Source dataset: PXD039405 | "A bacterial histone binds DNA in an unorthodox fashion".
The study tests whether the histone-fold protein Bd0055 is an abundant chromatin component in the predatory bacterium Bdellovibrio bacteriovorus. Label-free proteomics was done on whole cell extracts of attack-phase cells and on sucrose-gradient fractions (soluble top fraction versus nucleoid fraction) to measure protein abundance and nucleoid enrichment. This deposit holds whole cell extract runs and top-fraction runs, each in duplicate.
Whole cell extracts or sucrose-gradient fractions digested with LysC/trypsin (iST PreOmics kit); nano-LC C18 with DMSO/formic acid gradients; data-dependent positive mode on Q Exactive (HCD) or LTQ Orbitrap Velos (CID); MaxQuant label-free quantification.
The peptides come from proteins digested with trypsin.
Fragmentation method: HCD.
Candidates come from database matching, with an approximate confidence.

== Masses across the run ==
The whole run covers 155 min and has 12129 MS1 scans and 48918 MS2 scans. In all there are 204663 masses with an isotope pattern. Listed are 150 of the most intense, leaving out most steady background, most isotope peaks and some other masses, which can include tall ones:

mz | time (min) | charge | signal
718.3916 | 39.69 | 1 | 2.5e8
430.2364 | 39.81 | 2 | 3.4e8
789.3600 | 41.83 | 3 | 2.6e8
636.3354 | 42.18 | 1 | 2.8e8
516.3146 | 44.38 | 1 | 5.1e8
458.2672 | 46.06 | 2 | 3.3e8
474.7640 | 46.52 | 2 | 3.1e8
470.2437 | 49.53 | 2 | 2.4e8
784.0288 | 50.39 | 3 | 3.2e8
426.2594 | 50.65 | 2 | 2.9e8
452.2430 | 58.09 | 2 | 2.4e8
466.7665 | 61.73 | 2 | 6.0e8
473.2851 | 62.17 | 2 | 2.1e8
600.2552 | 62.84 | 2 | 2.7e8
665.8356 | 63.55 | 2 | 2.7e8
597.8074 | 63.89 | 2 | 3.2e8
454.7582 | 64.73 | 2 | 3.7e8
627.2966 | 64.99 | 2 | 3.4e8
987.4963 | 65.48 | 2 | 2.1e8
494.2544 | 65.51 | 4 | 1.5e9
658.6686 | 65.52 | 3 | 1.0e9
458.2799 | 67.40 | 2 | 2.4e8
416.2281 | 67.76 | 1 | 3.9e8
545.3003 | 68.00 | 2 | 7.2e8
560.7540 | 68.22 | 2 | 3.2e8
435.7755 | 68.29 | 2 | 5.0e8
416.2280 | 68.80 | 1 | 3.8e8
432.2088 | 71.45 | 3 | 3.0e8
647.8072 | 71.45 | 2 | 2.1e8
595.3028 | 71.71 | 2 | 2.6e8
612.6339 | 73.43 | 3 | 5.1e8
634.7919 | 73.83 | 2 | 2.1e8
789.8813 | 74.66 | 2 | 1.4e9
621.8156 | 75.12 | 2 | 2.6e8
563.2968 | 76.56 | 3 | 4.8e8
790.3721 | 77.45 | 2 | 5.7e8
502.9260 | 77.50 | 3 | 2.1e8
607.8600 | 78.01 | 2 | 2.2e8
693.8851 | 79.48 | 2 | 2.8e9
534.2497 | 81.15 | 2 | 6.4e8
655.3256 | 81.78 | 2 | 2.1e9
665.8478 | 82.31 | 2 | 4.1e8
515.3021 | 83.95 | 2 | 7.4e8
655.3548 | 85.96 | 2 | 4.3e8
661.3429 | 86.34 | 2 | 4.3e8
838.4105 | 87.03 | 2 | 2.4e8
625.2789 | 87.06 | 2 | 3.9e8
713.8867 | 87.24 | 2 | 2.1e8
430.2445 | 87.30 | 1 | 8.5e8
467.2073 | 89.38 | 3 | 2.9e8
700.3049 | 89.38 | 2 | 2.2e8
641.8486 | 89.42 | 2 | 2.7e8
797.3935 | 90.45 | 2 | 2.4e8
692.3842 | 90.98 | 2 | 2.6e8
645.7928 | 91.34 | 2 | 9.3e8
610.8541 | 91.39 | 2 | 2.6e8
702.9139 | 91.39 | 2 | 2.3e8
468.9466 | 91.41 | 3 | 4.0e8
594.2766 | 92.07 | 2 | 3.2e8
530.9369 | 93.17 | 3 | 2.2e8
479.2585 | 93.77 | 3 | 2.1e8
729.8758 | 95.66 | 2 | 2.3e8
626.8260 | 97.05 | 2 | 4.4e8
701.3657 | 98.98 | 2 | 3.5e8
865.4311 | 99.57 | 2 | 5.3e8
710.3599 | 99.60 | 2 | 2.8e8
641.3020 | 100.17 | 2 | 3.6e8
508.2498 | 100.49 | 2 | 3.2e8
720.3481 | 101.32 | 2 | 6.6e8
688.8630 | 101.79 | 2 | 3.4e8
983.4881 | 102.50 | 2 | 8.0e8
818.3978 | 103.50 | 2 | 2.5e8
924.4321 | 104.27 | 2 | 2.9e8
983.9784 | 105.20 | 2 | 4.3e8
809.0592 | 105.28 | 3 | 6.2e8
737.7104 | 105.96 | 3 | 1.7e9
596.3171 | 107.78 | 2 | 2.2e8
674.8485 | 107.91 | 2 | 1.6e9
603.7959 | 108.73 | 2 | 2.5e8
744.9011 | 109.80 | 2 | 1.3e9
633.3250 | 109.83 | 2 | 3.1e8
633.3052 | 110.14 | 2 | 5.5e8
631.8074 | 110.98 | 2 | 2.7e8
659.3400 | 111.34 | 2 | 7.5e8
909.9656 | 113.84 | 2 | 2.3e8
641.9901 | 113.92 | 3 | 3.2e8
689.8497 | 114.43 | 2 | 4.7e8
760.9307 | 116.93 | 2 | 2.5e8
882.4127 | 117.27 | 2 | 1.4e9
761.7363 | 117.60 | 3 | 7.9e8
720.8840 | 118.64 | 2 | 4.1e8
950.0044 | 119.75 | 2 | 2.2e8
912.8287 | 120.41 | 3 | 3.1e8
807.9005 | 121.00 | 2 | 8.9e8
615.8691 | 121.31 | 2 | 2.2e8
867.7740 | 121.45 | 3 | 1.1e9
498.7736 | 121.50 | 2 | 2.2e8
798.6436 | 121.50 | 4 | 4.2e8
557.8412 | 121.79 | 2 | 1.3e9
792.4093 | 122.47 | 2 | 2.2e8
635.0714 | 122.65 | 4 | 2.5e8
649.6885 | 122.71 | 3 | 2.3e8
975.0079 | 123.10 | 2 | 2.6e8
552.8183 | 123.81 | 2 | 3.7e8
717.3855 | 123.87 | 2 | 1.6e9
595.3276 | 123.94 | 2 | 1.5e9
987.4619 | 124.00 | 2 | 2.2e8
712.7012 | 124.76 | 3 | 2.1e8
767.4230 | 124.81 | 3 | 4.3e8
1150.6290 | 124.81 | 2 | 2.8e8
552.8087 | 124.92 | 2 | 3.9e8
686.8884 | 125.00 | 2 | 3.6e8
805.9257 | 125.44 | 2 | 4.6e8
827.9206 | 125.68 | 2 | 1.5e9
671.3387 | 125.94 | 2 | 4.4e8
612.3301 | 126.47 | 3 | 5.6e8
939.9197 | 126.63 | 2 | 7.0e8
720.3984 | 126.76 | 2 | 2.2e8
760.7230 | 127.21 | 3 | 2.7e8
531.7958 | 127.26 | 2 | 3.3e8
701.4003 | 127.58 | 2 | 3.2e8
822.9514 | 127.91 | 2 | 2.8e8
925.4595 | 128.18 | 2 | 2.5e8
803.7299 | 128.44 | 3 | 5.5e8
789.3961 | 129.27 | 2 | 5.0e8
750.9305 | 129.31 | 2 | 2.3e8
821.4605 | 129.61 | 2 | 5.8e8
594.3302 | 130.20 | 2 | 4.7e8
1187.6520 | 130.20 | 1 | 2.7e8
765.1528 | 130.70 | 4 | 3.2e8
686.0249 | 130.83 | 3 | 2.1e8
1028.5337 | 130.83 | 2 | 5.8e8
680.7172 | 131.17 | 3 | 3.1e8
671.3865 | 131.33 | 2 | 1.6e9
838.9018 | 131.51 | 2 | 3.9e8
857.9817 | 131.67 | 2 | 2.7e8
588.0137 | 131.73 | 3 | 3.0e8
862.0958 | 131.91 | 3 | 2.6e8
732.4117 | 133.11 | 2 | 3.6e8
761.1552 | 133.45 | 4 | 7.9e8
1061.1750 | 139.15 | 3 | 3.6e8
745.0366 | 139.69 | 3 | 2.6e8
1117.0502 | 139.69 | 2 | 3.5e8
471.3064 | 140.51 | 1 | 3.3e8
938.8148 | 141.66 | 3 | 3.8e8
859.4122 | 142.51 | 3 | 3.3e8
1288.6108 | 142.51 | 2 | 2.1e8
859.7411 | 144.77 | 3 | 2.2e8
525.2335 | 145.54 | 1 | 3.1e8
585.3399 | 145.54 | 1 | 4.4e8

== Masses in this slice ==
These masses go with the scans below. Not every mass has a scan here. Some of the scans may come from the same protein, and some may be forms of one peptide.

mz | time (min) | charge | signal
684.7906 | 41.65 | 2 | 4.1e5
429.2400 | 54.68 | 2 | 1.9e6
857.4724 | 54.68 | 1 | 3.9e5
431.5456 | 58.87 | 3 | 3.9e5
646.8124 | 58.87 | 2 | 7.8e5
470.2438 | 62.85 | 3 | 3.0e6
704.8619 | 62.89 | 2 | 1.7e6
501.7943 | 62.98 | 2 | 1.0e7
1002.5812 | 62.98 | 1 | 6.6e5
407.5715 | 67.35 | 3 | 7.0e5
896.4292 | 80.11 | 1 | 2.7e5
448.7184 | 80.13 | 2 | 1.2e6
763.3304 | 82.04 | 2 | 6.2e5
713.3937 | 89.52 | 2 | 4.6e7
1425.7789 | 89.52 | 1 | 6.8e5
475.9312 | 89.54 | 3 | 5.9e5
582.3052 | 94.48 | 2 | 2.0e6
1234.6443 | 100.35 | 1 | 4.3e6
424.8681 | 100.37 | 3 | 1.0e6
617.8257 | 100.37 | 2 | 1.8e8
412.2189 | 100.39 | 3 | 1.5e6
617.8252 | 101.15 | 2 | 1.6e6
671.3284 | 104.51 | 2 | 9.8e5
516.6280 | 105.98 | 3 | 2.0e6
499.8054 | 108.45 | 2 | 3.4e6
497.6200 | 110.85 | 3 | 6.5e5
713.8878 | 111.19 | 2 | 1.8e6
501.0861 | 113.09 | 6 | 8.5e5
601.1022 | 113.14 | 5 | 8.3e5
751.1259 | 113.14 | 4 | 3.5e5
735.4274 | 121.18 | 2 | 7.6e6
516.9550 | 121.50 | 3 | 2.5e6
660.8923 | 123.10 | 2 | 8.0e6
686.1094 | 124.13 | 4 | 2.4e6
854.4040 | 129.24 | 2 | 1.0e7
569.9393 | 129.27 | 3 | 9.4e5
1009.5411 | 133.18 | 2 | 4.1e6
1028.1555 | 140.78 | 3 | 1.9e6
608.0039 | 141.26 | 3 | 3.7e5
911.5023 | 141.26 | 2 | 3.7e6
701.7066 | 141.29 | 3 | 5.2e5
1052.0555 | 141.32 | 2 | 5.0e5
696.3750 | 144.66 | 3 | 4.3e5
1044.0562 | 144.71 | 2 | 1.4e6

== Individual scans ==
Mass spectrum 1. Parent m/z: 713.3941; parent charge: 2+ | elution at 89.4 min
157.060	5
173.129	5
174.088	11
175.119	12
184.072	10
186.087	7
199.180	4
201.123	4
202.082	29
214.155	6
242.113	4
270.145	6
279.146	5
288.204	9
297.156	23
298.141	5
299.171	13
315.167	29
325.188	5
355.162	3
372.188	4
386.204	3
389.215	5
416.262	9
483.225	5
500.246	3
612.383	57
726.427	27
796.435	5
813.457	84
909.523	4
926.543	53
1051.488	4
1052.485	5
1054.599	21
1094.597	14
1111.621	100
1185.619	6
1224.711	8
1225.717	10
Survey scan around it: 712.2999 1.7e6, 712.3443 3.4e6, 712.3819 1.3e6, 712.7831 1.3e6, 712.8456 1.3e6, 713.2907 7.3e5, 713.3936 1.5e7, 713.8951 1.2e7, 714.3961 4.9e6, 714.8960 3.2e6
Annotation:
175.12  y1 +R
288.20  y2 +I
416.26  y3 +Q
612.38  y5 +PV
726.43  y6 +N
813.46  y7 +S
926.54  y8 +L
1054.60  y9 +Q
1111.62  y10 +G
1224.71  y11 +I
202.08  b2 +NS
315.17  b3 +I
372.19  b4 +G
500.25  b5 +Q
796.44  y7-NH3
909.52  y8-NH3
1094.60  y10-NH3
184.07  b2-H2O
297.16  b3-H2O
298.14  b3-NH3
355.16  b4-NH3
483.23  b5-NH3
174.09  a2
173.13  int(SI-CO)
186.09  int(GQ)
201.12  int(SI)
299.17  int(IGQ)
325.19  int(PVQ)
386.20  int(SIGQ)
1225.72  y11 13C
Shortlist:
1) NSIGQLSNPVQIR, 0.99
From: Large ribosomal subunit protein uL29 (rpmC, Q6MJ22)

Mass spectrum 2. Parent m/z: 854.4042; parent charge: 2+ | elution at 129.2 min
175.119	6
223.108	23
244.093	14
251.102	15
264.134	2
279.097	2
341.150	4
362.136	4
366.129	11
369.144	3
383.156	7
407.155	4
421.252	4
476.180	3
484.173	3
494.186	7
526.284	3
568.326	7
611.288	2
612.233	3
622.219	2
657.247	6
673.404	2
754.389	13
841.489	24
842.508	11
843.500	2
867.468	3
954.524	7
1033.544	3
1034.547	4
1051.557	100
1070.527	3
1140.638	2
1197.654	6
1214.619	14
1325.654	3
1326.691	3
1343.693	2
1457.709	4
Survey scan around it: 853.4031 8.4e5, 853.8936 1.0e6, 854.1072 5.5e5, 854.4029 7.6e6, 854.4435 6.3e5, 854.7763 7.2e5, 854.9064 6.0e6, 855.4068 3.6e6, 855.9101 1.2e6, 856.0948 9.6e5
Annotation:
175.12  y1 +R
421.25  y3 +FV
568.33  y4 +F
754.39  y6 +GE
867.47  y7 +I
1051.56  y9 +PS
526.28  y9++
1214.62  y10 +Y
1457.71  y12 +DQ
251.10  b2 +SY
366.13  b3 +D
494.19  b4 +Q
657.25  b5 +Y
1033.54  y9-H2O
1034.55  y9-NH3
1325.65  y11-NH3
476.18  b4-H2O
223.11  a2
244.09  int(DQ)
279.10  int(YD)
407.16  int(YDQ)
Shortlist:
1) SYDQYPSIGEFFVR, 0.99
From: phosphatidylserine decarboxylase (psd, Q6MLZ2)

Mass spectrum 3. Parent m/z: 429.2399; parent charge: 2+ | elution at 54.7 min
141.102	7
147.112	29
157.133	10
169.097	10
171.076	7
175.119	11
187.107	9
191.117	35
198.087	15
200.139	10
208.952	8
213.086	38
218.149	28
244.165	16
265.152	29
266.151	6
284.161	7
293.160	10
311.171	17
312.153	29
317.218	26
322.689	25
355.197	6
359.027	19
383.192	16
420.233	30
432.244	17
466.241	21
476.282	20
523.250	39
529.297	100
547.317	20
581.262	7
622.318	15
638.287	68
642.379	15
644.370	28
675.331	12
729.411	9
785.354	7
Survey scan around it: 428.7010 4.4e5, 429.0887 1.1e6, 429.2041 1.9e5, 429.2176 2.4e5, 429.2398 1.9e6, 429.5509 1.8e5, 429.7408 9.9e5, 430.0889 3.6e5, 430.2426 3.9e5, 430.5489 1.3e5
Annotation:
147.11  y1 +K
218.15  y2 +A
317.22  y3 +V
432.24  y4 +D
529.30  y5 +P
265.15  y5++
642.38  y6 +L
729.41  y7 +S
200.14  y2-H2O
198.09  b2-H2O
311.17  b3-H2O
312.15  b3-NH3
523.25  b5-H2O
622.32  b6-H2O
420.23  p-H2O++
213.09  int(PD)
383.19  int(PDVA)
Shortlist:
1) QSLPDVAK, 0.99
From: GTP cyclohydrolase FolE2 (folE2, Q6MKE9)

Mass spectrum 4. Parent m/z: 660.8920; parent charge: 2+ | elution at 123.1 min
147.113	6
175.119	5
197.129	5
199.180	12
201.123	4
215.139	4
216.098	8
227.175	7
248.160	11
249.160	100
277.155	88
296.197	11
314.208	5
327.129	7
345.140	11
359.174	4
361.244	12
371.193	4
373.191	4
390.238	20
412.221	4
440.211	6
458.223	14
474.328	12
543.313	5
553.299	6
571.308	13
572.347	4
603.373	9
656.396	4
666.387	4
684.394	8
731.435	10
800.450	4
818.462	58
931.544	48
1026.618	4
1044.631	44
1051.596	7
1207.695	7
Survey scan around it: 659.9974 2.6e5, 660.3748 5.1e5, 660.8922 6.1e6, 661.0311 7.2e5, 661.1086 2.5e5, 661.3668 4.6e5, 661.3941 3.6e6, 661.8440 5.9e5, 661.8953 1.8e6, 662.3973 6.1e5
Annotation:
147.11  y1 +K
248.16  y2 +T
361.24  y3 +L
474.33  y4 +L
603.37  y5 +E
731.44  y6 +Q
818.46  y7 +S
931.54  y8 +L
1044.63  y9 +L
1207.70  y10 +Y
277.16  b2 +LY
390.24  b3 +L
800.45  y7-H2O
1026.62  y9-H2O
572.35  b5-H2O
249.16  a2
197.13  int(LT-H2O)
199.18  int(LL-CO)
201.12  int(LS)
215.14  int(LT)
216.10  int(SQ)
227.18  int(LL)
296.20  int(LLS-H2O)
314.21  int(LLS)
327.13  int(SQE-H2O)
345.14  int(SQE)
371.19  int(QEL)
458.22  int(LSQE)
Shortlist:
1) LYLLSQELLTK, 0.99
From: GTP cyclohydrolase FolE2 (folE2, Q6MKE9)

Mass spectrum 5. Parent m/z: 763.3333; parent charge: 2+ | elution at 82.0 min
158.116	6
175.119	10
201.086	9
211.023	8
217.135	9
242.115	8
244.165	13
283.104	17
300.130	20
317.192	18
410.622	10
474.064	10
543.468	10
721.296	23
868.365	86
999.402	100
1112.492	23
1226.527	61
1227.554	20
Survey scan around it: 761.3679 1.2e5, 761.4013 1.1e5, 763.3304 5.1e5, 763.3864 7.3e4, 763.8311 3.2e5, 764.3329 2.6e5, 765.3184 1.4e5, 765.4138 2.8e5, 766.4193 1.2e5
Annotation:
175.12  y1 +R
317.19  y3 +AA
721.30  y6 +C[+57.0215]ED
868.37  y7 +F
999.40  y8 +M
1112.49  y9 +L
1226.53  y10 +N
300.13  b3 +NGQ
283.10  b3-NH3
Shortlist:
1) NGQNLMFC[+57.0215]EDAAR, 0.99
From: GTP cyclohydrolase FolE2 (folE2, Q6MKE9)

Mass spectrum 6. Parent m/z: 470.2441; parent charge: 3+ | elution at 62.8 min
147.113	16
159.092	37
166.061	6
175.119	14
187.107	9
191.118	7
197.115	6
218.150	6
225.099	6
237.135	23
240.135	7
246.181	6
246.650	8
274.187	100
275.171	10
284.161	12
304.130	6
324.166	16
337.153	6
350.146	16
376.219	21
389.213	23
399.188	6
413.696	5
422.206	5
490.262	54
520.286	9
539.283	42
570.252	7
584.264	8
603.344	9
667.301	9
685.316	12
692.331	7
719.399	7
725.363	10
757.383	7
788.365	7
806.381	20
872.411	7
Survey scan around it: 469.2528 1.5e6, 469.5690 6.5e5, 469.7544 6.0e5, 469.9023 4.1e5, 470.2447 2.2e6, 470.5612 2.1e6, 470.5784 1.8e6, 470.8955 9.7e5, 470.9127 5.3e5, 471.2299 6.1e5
Annotation:
175.12  y1 +R
274.19  y2 +V
389.21  y3 +D
490.26  y4 +T
603.34  y5 +I
237.14  b2 +VH
324.17  b3 +S
520.29  b5 +PV
692.33  b7 +DG
806.38  b8 +N
757.38  y7-NH3
872.41  y8-NH3
788.37  b8-H2O
225.10  int(HS)
284.16  int(SPV)
399.19  int(SPVD)
Shortlist:
1) VHSPVDGNITDVR, 0.99
From: phosphatidylserine decarboxylase (psd, Q6MLZ2)

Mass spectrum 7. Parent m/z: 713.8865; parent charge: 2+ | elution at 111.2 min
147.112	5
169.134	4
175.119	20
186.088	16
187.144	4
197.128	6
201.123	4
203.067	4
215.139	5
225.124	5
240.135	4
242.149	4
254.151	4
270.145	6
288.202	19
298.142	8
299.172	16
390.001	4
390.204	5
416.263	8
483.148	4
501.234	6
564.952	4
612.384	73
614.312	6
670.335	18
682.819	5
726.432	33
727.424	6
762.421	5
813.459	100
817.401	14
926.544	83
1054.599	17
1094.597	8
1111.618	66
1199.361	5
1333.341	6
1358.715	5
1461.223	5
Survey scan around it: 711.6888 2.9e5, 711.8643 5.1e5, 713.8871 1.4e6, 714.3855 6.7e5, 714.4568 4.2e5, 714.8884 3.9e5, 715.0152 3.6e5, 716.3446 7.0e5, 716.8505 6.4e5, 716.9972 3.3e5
Against scan 1, this peptide measures about 0.98 Da heavier. Shared peaks include scan 1's y2, y3, y5, y6, y7, y8, y9 and y10. Moved by the same mass: that scan's b2 to 203.07, b5 to 501.23.
Annotation:
175.12  y1 +R
288.20  y2 +I
416.26  y3 +Q
612.38  y5 +PV
726.43  y6 +N
813.46  y7 +S
926.54  y8 +L
1054.60  y9 +Q
1111.62  y10 +G
203.07  b2 +N[+0.9840]S
501.23  b5 +IGQ
614.31  b6 +L
1094.60  y10-NH3
298.14  b3-H2O
169.13  int(PV-CO)
186.09  int(GQ)
197.13  int(PV)
201.12  int(SI)
242.15  int(QL)
299.17  int(IGQ)
Shortlist:
1) N[+0.9840]SIGQLSNPVQIR, 0.98
From: Large ribosomal subunit protein uL29 (rpmC, Q6MJ22)

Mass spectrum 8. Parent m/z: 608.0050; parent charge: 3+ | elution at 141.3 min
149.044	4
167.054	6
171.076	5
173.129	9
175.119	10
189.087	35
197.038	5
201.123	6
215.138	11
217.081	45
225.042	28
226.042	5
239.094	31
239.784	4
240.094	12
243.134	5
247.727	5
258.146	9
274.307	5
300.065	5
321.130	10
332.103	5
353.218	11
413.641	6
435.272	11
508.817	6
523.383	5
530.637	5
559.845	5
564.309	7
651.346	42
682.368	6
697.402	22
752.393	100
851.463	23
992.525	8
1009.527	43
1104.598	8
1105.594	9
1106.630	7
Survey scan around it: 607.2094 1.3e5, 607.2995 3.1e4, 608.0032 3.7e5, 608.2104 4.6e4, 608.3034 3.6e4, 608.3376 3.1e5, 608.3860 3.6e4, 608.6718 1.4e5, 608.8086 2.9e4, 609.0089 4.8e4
Annotation:
175.12  y1 +R
435.27  y3 +FL
564.31  y4 +E
651.35  y5 +S
752.39  y6 +T
851.46  y7 +V
1009.53  y9 +GT
217.08  b2 +SE
1104.60  y10-H2O
1105.59  y10-NH3
189.09  a2
173.13  int(LS-CO)
201.12  int(LS)
215.14  int(EL-CO)
243.13  int(EL)
258.15  int(SLG)
Shortlist:
1) SELSLGLLGTVTSEFLR, 0.99
From: GTP cyclohydrolase FolE2 (folE2, Q6MKE9)

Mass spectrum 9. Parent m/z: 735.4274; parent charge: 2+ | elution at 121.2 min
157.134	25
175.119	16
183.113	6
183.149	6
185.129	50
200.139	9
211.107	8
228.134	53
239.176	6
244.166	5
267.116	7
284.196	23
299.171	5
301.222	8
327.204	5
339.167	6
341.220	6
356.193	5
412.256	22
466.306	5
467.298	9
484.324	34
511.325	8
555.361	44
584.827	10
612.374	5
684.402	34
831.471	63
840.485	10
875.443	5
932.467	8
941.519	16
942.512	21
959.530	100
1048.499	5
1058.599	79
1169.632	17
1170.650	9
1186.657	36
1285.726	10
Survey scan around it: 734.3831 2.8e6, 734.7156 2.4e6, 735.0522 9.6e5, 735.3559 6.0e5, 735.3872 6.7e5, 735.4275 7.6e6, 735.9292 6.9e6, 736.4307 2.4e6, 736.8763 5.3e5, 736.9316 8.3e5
Annotation:
175.12  y1 +R
484.32  y4 +PLV
555.36  y5 +A
684.40  y6 +E
831.47  y7 +F
959.53  y8 +Q
1058.60  y9 +V
1186.66  y10 +Q
1285.73  y11 +V
185.13  b2 +AL
284.20  b3 +V
412.26  b4 +Q
511.33  b5 +V
467.30  y4-NH3
941.52  y8-H2O
942.51  y8-NH3
1169.63  y10-NH3
584.83  y10-H2O++
157.13  a2
200.14  int(VQ-CO)
228.13  int(VQ)
327.20  int(VQV)
341.22  int(LVQ)
356.19  int(QVQ)
Shortlist:
1) ALVQVQFEAPLVR, 0.99
From: GTP cyclohydrolase FolE2 (folE2, Q6MKE9)

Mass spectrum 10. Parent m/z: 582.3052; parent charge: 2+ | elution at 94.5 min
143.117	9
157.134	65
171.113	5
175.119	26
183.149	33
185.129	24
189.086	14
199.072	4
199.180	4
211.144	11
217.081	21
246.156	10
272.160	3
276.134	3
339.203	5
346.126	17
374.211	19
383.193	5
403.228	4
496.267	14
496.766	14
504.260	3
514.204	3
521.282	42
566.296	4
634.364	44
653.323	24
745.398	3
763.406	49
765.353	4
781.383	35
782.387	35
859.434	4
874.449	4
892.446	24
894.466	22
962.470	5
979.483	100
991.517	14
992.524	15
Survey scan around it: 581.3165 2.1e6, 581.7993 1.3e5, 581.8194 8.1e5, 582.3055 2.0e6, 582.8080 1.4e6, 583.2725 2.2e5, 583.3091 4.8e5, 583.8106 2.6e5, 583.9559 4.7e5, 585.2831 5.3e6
Annotation:
175.12  y1 +R
246.16  y2 +A
374.21  y3 +Q
521.28  y4 +F
634.36  y5 +L
763.41  y6 +E
892.45  y7 +E
979.48  y8 +S
185.13  b2 +AL
272.16  b3 +S
504.26  y4-NH3
745.40  y6-H2O
874.45  y7-H2O
962.47  y8-NH3
383.19  b4-H2O
157.13  a2
189.09  int(SE-CO)
199.07  int(SE-H2O)
217.08  int(SE)
276.13  int(FQ)
346.13  int(SEE)
Shortlist:
1) ALSEELFQAR, 0.99
From: Large ribosomal subunit protein uL29 (rpmC, Q6MJ22)

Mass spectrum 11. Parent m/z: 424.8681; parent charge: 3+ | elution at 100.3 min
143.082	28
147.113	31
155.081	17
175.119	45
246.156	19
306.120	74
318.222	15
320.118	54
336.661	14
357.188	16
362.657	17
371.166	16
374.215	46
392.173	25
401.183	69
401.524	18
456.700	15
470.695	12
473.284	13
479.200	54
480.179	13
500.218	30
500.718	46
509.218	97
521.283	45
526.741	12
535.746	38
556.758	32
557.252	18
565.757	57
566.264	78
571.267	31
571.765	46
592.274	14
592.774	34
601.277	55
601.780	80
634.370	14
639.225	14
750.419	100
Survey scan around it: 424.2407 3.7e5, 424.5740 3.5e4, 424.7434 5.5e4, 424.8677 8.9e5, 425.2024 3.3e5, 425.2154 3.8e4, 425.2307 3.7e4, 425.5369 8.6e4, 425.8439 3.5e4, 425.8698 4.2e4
Compared with scan 10, this peptide measures about 108.99 Da heavier. The peaks in common include that scan's y1, y2, y3, y4 and y5.
Annotation:
175.12  y1 +R
246.16  y2 +A
374.22  y3 +Q
521.28  y4 +F
634.37  y5 +L
401.18  y6++ +E[+37.9469]
509.22  y8++ +SE
565.76  y9++ +L
601.28  y10++ +A
143.08  b2 +AA
639.23  b6
357.19  y3-NH3
392.17  y6-H2O++
456.70  y7-H2O++
500.22  y8-H2O++
556.76  y9-H2O++
557.25  y9-NH3++
592.27  y10-H2O++
592.77  y10-NH3++
566.26  y9++ 13C
601.78  y10++ 13C
Shortlist:
1) AALSEELFQAR with a calcium ion in place of two protons (+37.947 Da) (unlocalised), 0.90
From: Large ribosomal subunit protein uL29 (rpmC, Q6MJ22)

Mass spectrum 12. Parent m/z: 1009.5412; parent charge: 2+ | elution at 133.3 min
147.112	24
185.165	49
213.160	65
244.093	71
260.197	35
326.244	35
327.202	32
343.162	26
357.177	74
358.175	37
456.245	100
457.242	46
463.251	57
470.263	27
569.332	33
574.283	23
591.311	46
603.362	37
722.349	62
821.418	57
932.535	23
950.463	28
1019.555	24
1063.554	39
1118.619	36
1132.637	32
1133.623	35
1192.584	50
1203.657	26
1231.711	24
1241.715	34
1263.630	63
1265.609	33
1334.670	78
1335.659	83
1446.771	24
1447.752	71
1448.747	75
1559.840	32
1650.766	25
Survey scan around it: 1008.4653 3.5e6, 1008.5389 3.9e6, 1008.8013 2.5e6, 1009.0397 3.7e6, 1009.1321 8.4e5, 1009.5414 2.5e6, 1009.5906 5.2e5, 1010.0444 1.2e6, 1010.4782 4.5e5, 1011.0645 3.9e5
Annotation: no assignments
Shortlist: unassigned

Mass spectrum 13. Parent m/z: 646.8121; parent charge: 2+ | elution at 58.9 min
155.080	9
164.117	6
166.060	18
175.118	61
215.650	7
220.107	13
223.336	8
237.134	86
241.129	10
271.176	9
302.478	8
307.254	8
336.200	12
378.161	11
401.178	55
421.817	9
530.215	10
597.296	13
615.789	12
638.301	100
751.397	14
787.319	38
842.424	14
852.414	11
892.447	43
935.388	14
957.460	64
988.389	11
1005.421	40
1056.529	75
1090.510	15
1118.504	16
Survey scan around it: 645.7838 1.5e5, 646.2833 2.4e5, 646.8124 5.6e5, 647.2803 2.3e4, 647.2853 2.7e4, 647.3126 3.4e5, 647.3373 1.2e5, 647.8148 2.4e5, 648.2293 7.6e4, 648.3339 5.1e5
Annotation:
175.12  y1 +R
892.45  y7
401.18  b3 +RED
530.22  b4 +E
787.32  b6 +QE
1005.42  b8 +FA
1118.50  b9 +L
271.18  y2-NH3
988.39  b8-NH3
1090.51  a9
638.30  p-NH3++
Shortlist:
1) REDEQEFALR, 0.95
From: GTP cyclohydrolase FolE2 (folE2, Q6MKE9)

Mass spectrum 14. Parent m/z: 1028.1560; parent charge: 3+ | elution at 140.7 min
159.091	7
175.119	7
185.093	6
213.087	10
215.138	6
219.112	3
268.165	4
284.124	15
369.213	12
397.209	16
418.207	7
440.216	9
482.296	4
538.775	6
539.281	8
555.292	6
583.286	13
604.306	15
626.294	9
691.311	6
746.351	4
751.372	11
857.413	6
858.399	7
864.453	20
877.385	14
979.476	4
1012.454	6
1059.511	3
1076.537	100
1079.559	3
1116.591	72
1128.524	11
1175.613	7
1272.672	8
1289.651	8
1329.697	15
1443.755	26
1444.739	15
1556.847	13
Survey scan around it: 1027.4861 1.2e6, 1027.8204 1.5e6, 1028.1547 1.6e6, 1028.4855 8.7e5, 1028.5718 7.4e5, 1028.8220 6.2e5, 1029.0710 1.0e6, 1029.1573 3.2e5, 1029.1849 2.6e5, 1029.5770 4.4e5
Annotation:
175.12  y1 +R
418.21  y3 +NE
604.31  y5 +SV
751.37  y6 +F
864.45  y7 +L
979.48  y8 +D
1076.54  y9 +P
538.78  y9++
1175.61  y10 +V
1289.65  y11 +N
691.31  b6
877.39  b7 +W
1059.51  y9-NH3
185.09  int(PD-CO)
213.09  int(PD)
284.12  int(PGE)
397.21  int(PGEL)
440.22  int(PVNE)
583.29  int(PGELW)
626.29  int(PVNEW)
159.09  Imm-W
539.28  y9++ 13C
Shortlist:
1) YMPGELWPVNEWSTTNVPDLFSVNER isolated at M+2, 0.90
From: phosphatidylserine decarboxylase (psd, Q6MLZ2)

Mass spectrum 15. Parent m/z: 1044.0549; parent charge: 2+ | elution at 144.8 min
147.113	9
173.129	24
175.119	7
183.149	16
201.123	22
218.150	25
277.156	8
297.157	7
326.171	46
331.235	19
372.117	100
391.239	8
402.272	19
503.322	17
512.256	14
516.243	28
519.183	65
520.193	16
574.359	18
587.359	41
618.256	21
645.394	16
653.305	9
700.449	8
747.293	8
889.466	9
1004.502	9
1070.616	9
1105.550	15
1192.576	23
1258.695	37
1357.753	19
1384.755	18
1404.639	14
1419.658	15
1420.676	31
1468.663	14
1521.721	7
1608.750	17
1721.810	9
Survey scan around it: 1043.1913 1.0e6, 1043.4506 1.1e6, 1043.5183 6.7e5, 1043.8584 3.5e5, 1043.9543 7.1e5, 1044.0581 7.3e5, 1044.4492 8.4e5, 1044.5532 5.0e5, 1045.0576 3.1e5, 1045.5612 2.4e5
Annotation:
147.11  y1 +K
391.24  y3 +ML
587.36  y5 +PV
700.45  y6 +L
1070.62  y10
1258.70  y12 +GM
1357.75  y13 +V
Shortlist:
1) FAPIDWVGMGAIELPVMLK, 0.90
From: GTP cyclohydrolase FolE2 (folE2, Q6MKE9)

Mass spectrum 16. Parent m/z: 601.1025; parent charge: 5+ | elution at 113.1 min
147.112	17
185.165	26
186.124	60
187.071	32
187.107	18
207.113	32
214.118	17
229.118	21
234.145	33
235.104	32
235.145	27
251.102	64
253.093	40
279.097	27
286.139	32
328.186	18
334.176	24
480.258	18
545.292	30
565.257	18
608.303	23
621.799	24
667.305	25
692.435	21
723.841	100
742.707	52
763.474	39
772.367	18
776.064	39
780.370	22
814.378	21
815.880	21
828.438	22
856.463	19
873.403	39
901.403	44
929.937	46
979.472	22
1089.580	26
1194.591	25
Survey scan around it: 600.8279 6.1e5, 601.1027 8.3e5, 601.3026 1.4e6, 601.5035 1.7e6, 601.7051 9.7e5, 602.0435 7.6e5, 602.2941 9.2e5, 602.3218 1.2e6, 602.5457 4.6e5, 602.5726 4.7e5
Annotation:
147.11  y1 +K
234.15  y2 +S
1089.58  y10
545.29  y10++
742.71  y20+++
187.07  b2 +AD
286.14  b3 +V
723.84  b13++
328.19  int(DVL)
334.18  int(YVA)
Shortlist:
1) ADVLDYVAEFSHVESLHPHNAVSHISK, 0.90
From: GTP cyclohydrolase FolE2 (folE2, Q6MKE9)

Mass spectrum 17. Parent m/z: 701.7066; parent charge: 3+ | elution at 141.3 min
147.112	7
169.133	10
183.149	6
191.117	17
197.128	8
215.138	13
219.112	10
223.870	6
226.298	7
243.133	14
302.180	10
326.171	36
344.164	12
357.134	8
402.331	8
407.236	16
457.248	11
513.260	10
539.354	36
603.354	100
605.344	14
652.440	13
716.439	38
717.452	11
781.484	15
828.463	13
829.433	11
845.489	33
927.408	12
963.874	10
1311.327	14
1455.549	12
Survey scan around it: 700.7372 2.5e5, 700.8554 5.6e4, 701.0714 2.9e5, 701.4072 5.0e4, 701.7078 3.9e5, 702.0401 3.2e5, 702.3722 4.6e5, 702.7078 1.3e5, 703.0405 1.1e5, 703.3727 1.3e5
Compared with scan 15, the neutral mass is about 16.00 Da heavier. Shared peaks include that scan's y1. Moved by the same mass: scan 15's y3 to 407.24, y5 to 603.35, y6 to 716.44.
Annotation:
147.11  y1 +K
407.24  y3 +M[+15.9949]L
603.35  y5 +PV
302.18  y5++
716.44  y6 +L
845.49  y7 +E
219.11  b2 +FA
829.43  b7
539.35  y5-CH4SO
652.44  y6-CH4SO
781.48  y7-CH4SO
828.46  y7-NH3
191.12  a2
169.13  int(PV-CO)
197.13  int(PV)
215.14  int(IE-CO)
243.13  int(IE)
326.17  int(PID)
344.16  int(PVM[+15.9949])
457.25  int(LPVM[+15.9949])
Shortlist:
1) FAPIDWVGMGAIELPVM[+15.9949]LK, 0.90
From: GTP cyclohydrolase FolE2 (folE2, Q6MKE9)

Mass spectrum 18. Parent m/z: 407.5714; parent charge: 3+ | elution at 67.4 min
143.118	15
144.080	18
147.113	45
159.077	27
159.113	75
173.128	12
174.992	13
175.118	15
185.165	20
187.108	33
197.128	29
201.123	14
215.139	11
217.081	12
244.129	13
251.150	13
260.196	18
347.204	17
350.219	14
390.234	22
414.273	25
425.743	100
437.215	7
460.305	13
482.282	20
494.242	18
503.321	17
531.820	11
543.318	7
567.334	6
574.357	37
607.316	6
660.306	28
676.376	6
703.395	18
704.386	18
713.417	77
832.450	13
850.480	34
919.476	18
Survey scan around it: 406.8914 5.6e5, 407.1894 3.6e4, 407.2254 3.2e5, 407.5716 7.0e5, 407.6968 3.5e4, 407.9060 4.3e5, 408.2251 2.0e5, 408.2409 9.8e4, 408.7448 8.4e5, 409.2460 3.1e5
Annotation: no assignments
Shortlist: no peptide assigned

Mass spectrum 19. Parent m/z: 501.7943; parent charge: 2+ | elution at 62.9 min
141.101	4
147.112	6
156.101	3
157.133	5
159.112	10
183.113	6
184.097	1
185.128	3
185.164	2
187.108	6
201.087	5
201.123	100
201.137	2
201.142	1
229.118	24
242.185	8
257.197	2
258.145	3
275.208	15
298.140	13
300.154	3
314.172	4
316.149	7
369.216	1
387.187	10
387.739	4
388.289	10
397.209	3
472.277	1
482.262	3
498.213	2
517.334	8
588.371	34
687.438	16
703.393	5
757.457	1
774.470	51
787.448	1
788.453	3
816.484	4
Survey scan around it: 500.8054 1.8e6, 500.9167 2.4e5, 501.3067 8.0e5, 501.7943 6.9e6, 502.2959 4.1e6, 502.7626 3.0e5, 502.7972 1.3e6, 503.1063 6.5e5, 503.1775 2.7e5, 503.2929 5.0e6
Annotation:
147.11  y1 +K
275.21  y2 +K
388.29  y3 +L
517.33  y4 +E
588.37  y5 +A
687.44  y6 +V
774.47  y7 +S
387.74  y7++
229.12  b2 +DL
316.15  b3 +S
257.20  y2-H2O
298.14  b3-H2O
397.21  b4-H2O
201.12  a2
159.11  int(SV-CO)
187.11  int(SV)
201.09  int(AE)
242.19  int(LK)
258.15  int(SVA)
300.15  int(VAE)
314.17  int(AEL)
387.19  int(SVAE)
Shortlist:
1) DLSVAELKK, 0.99
From: Large ribosomal subunit protein uL29 (rpmC, Q6MJ22)

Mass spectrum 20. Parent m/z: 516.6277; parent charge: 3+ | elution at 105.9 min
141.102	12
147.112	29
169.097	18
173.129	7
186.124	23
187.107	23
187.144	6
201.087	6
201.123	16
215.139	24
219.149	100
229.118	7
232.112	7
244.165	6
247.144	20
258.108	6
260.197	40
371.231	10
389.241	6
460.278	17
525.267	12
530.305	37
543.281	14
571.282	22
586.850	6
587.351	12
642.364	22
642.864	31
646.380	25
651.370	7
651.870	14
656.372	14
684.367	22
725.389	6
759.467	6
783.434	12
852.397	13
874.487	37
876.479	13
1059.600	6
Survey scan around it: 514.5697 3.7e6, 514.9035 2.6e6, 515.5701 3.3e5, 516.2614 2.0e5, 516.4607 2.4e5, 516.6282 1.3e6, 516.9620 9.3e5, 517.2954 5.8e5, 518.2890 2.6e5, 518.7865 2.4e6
Annotation:
147.11  y1 +K
260.20  y2 +L
389.24  y3 +E
460.28  y4 +A
646.38  y6 +SV
759.47  y7 +L
874.49  y8 +D
1059.60  y9 +K[+57.0215]
530.31  y9++
586.85  y10++ +I
651.37  y11++ +E
247.14  b2 +FV
371.23  y3-H2O
642.36  y11-H2O++
642.86  y11-NH3++
656.37  b5-H2O
219.15  a2
169.10  int(SV-H2O)
173.13  int(LS-CO)
187.11  int(SV)
201.09  int(AE)
201.12  int(LS)
229.12  int(VE)
543.28  int(EIK[+57.0215]D)
Shortlist:
1) FVEIK[+57.0215]DLSVAELK, 0.90
From: Large ribosomal subunit protein uL29 (rpmC, Q6MJ22)

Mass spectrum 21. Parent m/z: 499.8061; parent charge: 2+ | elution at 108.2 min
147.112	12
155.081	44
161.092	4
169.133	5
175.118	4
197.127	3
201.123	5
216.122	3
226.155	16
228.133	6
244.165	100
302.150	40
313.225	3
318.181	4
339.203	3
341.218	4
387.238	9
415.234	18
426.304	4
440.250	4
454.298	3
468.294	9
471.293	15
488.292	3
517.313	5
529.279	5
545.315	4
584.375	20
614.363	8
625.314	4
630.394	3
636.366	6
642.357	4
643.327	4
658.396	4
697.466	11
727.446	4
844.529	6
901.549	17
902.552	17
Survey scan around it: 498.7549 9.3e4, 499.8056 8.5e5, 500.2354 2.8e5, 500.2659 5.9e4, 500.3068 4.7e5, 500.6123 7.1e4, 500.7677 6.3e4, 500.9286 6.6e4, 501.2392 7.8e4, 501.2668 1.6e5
Annotation:
147.11  y1 +K
244.17  y2 +P
471.29  y5 +GGI
584.38  y6 +I
697.47  y7 +L
844.53  y8 +F
901.55  y9 +G
155.08  b2 +PG
302.15  b3 +F
415.23  b4 +L
642.36  b7 +IGG
226.16  y2-H2O
387.24  a4
614.36  a7
228.13  int(IGG)
318.18  int(GFL)
341.22  int(LIGG)
902.55  y9 13C
Shortlist:
1) PGFLIGGIPK, 0.90

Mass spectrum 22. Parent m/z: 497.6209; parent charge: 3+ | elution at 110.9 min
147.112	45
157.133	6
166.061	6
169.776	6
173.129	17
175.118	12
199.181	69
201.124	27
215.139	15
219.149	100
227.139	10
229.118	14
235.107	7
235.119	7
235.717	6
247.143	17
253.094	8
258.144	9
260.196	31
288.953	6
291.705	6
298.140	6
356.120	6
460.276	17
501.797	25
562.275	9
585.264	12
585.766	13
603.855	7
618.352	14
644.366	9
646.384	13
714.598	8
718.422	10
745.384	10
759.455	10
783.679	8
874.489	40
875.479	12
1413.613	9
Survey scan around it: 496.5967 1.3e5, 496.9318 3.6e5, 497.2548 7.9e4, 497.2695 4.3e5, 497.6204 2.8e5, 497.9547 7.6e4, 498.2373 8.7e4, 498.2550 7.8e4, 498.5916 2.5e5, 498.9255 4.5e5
Against scan 20, the neutral mass is about 57.02 Da lighter. Recurring here: that scan's b2, y1, y2, y4, y6, y7 and y8. Shifted by that mass, divided by the ion's charge: that scan's y9++ to 501.80.
Annotation:
147.11  y1 +K
260.20  y2 +L
460.28  y4 +AE
646.38  y6 +SV
759.46  y7 +L
874.49  y8 +D
501.80  y9++ +K
247.14  b2 +FV
219.15  a2
173.13  int(LS-CO)
201.12  int(LS)
229.12  int(VE)
258.14  int(SVA)
Shortlist:
1) FVEIKDLSVAELK, 0.99
From: Large ribosomal subunit protein uL29 (rpmC, Q6MJ22)

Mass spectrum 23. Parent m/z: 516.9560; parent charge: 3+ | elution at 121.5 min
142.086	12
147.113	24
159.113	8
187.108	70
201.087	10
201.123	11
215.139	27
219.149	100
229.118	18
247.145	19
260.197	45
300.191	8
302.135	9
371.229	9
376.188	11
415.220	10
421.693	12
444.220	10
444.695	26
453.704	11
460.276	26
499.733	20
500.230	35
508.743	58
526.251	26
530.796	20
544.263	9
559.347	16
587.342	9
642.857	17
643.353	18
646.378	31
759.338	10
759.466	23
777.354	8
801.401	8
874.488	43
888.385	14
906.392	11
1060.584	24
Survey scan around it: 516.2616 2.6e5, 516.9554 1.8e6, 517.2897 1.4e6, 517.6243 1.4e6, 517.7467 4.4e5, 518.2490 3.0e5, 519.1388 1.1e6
Relative to scan 20, this peptide measures about 0.98 Da heavier. The peaks in common include that scan's b2, y1, y2, y4, y6, y7 and y8. Shifted by that mass, divided by the ion's charge: that scan's y9 to 1060.58, y9++ to 530.80, y10++ to 587.34.
Annotation:
147.11  y1 +K
260.20  y2 +L
460.28  y4 +AE
559.35  y5 +V
646.38  y6 +S
759.47  y7 +L
874.49  y8 +D
1060.58  y9 +K[+58.0055]
530.80  y9++
587.34  y10++ +I
247.15  b2 +FV
376.19  b3 +E
371.23  y3-H2O
642.86  y11-H2O++
643.35  y11-NH3++
219.15  a2
159.11  int(SV-CO)
187.11  int(SV)
201.09  int(AE)
201.12  int(LS)
229.12  int(VE)
300.19  int(IK[+58.0055])
302.14  int(K[+58.0055]D)
415.22  int(IK[+58.0055]D)
544.26  int(EIK[+58.0055]D)
Shortlist:
1) FVEIK[+58.0055]DLSVAELK, 0.75
2) something unlisted, 0.25
From: Large ribosomal subunit protein uL29 (rpmC, Q6MJ22), if the peptide is right

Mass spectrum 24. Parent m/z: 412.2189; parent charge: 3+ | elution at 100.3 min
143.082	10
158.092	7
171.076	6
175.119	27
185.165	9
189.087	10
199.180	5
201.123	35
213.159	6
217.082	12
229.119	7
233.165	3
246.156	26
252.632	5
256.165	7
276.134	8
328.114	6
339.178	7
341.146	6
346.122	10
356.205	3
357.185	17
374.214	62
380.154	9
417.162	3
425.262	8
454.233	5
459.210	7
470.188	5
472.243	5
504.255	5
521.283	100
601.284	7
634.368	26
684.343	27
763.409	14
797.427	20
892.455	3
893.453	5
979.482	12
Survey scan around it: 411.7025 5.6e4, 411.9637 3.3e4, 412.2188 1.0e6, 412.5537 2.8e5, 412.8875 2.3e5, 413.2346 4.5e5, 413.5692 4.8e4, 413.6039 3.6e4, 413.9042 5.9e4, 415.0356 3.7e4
Relative to scan 11, the neutral mass is about 37.95 Da lighter. The peaks in common include that scan's b2, y1, y2, y3, y4 and y5. Shifted by that mass: that scan's b6 to 601.28.
Annotation:
175.12  y1 +R
246.16  y2 +A
374.21  y3 +Q
521.28  y4 +F
634.37  y5 +L
763.41  y6 +E
892.46  y7 +E
979.48  y8 +S
143.08  b2 +AA
256.17  b3 +L
472.24  b5 +SE
601.28  b6 +E
158.09  y1-NH3
356.21  y3-H2O
357.19  y3-NH3
504.26  y4-NH3
252.63  y4-NH3++
454.23  b5-H2O
189.09  int(SE-CO)
201.12  int(LS)
217.08  int(SE)
276.13  int(FQ)
328.11  int(SEE-H2O)
346.12  int(SEE)
459.21  int(LSEE)
Shortlist:
1) AALSEELFQAR, 0.99
From: Large ribosomal subunit protein uL29 (rpmC, Q6MJ22)

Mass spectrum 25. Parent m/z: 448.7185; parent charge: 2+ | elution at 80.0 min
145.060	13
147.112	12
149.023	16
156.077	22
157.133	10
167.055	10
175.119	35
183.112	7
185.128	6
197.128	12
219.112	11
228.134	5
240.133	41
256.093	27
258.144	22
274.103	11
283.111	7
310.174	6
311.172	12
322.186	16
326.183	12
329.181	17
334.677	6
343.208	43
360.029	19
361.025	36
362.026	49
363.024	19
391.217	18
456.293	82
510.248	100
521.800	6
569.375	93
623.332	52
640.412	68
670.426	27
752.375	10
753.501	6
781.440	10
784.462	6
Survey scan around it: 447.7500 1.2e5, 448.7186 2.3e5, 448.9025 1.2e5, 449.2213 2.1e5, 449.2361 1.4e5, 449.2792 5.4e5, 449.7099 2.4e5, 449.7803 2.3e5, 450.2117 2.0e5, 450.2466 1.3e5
Annotation:
175.12  y1 +R
322.19  y2 +F
510.25  y4 +GM
623.33  y5 +L
752.38  y6 +E
145.06  b2 +GS
274.10  b3 +E
256.09  b3-H2O
Shortlist:
1) GSELGMFR, 0.99
From: phosphatidylserine decarboxylase (psd, Q6MLZ2)
Probably co-isolated: LNTLALPR/2 at m/z 449.28, with b2 228.13, b3 329.18, y4 456.29, y5 569.38, y6 670.43, y7 784.46

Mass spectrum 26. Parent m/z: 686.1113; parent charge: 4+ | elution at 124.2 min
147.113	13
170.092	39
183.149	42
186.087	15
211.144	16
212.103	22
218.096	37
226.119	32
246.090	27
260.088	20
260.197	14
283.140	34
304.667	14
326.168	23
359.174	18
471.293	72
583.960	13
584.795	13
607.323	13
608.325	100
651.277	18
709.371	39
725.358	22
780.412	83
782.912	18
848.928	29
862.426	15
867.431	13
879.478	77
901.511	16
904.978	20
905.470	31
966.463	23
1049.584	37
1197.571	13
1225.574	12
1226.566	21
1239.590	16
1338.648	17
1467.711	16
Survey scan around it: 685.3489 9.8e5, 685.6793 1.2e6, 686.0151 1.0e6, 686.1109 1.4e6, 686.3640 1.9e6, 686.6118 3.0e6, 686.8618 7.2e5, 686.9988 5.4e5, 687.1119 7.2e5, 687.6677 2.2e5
Annotation:
608.33  y5
304.67  y5++
709.37  y6 +T
780.41  y7 +A
879.48  y8 +V
1049.58  y10 +GI
211.14  b2 +PL
326.17  b3 +D
1467.71  b13
725.36  b13-H2O++
183.15  a2
186.09  int(QG)
226.12  int(PQ)
283.14  int(PQG)
Shortlist:
1) PLDFDVVHSWLGTPQGIVATPHAQR, 0.90
From: GTP cyclohydrolase FolE2 (folE2, Q6MKE9)

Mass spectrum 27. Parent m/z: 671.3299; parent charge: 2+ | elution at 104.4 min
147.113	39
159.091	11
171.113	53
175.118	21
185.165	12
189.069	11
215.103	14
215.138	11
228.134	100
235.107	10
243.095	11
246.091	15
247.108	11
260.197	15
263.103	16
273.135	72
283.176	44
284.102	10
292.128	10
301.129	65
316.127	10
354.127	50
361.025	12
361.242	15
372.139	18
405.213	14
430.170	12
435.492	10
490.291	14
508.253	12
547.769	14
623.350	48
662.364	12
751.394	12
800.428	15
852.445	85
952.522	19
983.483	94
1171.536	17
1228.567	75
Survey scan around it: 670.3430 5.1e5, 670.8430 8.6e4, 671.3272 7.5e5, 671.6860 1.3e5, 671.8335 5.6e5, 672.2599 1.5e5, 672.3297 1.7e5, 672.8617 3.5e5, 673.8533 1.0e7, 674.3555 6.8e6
Annotation: no assignments
Shortlist: no confident match

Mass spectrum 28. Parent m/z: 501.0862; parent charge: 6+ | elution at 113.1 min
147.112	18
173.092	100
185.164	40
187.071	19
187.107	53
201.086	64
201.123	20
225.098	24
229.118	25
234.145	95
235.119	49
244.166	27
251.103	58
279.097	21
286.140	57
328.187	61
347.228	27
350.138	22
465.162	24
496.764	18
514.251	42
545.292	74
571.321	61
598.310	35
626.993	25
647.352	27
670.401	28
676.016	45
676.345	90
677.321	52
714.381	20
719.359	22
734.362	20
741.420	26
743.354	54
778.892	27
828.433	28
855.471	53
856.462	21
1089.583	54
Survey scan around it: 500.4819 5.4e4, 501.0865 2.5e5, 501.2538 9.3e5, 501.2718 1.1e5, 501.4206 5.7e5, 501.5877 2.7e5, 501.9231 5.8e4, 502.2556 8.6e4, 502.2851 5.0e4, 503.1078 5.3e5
The same neutral mass as scan 16, at another charge and at about the same time. Recurring here: scan 16's b2, b3, y1, y2, y10 and y10++.
Annotation:
147.11  y1 +K
234.15  y2 +S
347.23  y3 +I
571.32  y5 +SH
670.40  y6 +V
741.42  y7 +A
855.47  y8 +N
496.76  y9++ +H
1089.58  y10 +P
545.29  y10++
626.99  y17+++
676.02  y18+++ +F
187.07  b2 +AD
286.14  b3 +V
514.25  b5 +LD
677.32  b6 +Y
173.09  int(AE-CO)
187.11  int(VS)
201.09  int(AE)
201.12  int(SL)
225.10  int(SH)
229.12  int(LD)
235.12  int(HP)
251.10  int(DY-CO)
279.10  int(DY)
328.19  int(DVL)
676.35  y18+++ 13C
Shortlist:
1) ADVLDYVAEFSHVESLHPHNAVSHISK, 0.99
From: GTP cyclohydrolase FolE2 (folE2, Q6MKE9)

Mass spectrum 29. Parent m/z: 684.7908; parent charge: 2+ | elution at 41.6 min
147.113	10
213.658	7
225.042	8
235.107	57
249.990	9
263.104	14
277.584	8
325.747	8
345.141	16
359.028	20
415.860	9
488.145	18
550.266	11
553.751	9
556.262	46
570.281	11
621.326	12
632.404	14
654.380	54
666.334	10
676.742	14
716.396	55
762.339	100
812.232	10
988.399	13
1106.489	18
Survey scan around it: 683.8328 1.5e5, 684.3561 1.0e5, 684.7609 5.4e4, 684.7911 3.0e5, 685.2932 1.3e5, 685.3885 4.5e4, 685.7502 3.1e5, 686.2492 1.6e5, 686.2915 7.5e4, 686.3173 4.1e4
Annotation:
147.11  y1 +K
550.27  y4 +C[+57.0215]DK
762.34  y6 +PD
1106.49  y9 +TQD
553.75  y9++
263.10  b2 +DF
988.40  y8-NH3
235.11  a2
345.14  int(TQD)
488.15  int(DPDC[+57.0215])
Shortlist:
1) DFTQDPDC[+57.0215]DKK, 0.90
From: phosphatidylserine decarboxylase (psd, Q6MLZ2)

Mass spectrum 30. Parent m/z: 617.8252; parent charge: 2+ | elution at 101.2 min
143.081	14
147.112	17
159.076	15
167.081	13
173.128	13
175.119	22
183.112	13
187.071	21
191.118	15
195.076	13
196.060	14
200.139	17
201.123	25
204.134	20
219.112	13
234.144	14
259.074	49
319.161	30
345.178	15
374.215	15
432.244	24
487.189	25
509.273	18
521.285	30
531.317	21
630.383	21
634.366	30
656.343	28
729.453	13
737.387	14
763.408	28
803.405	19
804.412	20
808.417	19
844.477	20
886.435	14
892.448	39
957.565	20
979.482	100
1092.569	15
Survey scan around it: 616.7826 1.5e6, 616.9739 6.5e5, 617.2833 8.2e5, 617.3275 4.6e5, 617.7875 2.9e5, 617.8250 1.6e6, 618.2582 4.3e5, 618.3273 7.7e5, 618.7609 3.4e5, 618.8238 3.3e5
The same neutral mass as scan 24, at another charge. The peaks in common include scan 24's b2, y1, y3, y4, y5, y6, y7 and y8.
Annotation:
175.12  y1 +R
374.22  y3 +QA
521.29  y4 +F
634.37  y5 +L
763.41  y6 +E
892.45  y7 +E
979.48  y8 +S
1092.57  y9 +L
143.08  b2 +AA
Shortlist:
1) AALSEELFQAR, 0.99
From: Large ribosomal subunit protein uL29 (rpmC, Q6MJ22)

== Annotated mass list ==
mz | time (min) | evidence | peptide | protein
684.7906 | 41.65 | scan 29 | DFTQDPDC[+57.0215]DKK | psd
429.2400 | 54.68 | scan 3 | QSLPDVAK | folE2
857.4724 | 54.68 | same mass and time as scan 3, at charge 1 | QSLPDVAK | folE2
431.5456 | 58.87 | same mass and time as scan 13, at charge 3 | REDEQEFALR | folE2
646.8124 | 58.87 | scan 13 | REDEQEFALR | folE2
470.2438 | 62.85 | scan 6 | VHSPVDGNITDVR | psd
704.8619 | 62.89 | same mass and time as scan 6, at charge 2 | VHSPVDGNITDVR | psd
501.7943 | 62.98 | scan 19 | DLSVAELKK | rpmC
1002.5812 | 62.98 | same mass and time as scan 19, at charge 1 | DLSVAELKK | rpmC
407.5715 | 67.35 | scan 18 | unknown | -
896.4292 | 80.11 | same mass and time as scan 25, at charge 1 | GSELGMFR | psd
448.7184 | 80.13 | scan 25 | GSELGMFR | psd
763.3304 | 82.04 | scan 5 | NGQNLMFC[+57.0215]EDAAR | folE2
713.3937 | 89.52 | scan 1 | NSIGQLSNPVQIR | rpmC
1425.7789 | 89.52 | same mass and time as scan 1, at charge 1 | NSIGQLSNPVQIR | rpmC
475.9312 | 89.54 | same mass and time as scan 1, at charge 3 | NSIGQLSNPVQIR | rpmC
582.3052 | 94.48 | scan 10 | ALSEELFQAR | rpmC
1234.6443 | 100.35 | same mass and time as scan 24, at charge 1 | AALSEELFQAR | rpmC
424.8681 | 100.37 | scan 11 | AALSEELFQAR and a calcium ion in place of two protons (+37.947 Da), position not fixed by the fragments | rpmC
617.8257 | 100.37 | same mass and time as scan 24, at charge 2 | AALSEELFQAR | rpmC
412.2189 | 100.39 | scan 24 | AALSEELFQAR | rpmC
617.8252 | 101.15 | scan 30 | AALSEELFQAR | rpmC
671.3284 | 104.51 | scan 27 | unknown | -
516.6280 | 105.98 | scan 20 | FVEIK[+57.0215]DLSVAELK | rpmC
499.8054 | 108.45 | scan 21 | PGFLIGGIPK | -
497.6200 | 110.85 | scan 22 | FVEIKDLSVAELK | rpmC
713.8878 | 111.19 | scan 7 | N[+0.9840]SIGQLSNPVQIR | rpmC
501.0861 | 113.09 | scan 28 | ADVLDYVAEFSHVESLHPHNAVSHISK | folE2
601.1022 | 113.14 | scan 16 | ADVLDYVAEFSHVESLHPHNAVSHISK | folE2
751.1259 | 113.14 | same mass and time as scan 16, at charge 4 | ADVLDYVAEFSHVESLHPHNAVSHISK | folE2
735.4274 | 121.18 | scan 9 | ALVQVQFEAPLVR | folE2
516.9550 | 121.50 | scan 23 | FVEIK[+58.0055]DLSVAELK (uncertain) | rpmC, if the peptide is right
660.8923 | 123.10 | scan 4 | LYLLSQELLTK | folE2
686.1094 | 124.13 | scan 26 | PLDFDVVHSWLGTPQGIVATPHAQR | folE2
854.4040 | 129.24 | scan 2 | SYDQYPSIGEFFVR | psd
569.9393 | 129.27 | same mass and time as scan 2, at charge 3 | SYDQYPSIGEFFVR | psd
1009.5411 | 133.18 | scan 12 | unknown | -
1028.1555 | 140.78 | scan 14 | YMPGELWPVNEWSTTNVPDLFSVNER isolated at M+2 | psd
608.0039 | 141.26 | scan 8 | SELSLGLLGTVTSEFLR | folE2
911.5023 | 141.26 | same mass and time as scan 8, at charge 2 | SELSLGLLGTVTSEFLR | folE2
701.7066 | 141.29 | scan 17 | FAPIDWVGMGAIELPVM[+15.9949]LK | folE2
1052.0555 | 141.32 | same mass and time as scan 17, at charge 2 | FAPIDWVGMGAIELPVM[+15.9949]LK | folE2
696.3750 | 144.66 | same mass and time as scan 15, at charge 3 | FAPIDWVGMGAIELPVMLK | folE2
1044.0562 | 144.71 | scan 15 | FAPIDWVGMGAIELPVMLK | folE2

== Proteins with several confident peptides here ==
- Scans 1, 7, 10, 11, 19, 20, 22, 24 and 30: 5 peptides of Large ribosomal subunit protein uL29 (rpmC, Q6MJ22). These scans cover residues 3-16, 19-29 and 32-44 of its 63 residues. Scan 23 may belong here too.
- Scans 2, 6, 14, 25 and 29: 5 peptides of phosphatidylserine decarboxylase (psd, Q6MLZ2). These scans cover residues 63-76, 121-131, 150-188 and 245-252 of its 289 residues.
- Scans 3, 4, 5, 8, 9, 13, 15, 16, 17, 26 and 28: 9 peptides of GTP cyclohydrolase FolE2 (folE2, Q6MKE9). These scans cover residues 4-11, 18-36, 67-94, 103-115, 179-203, 239-261 and 271-297 of its 304 residues.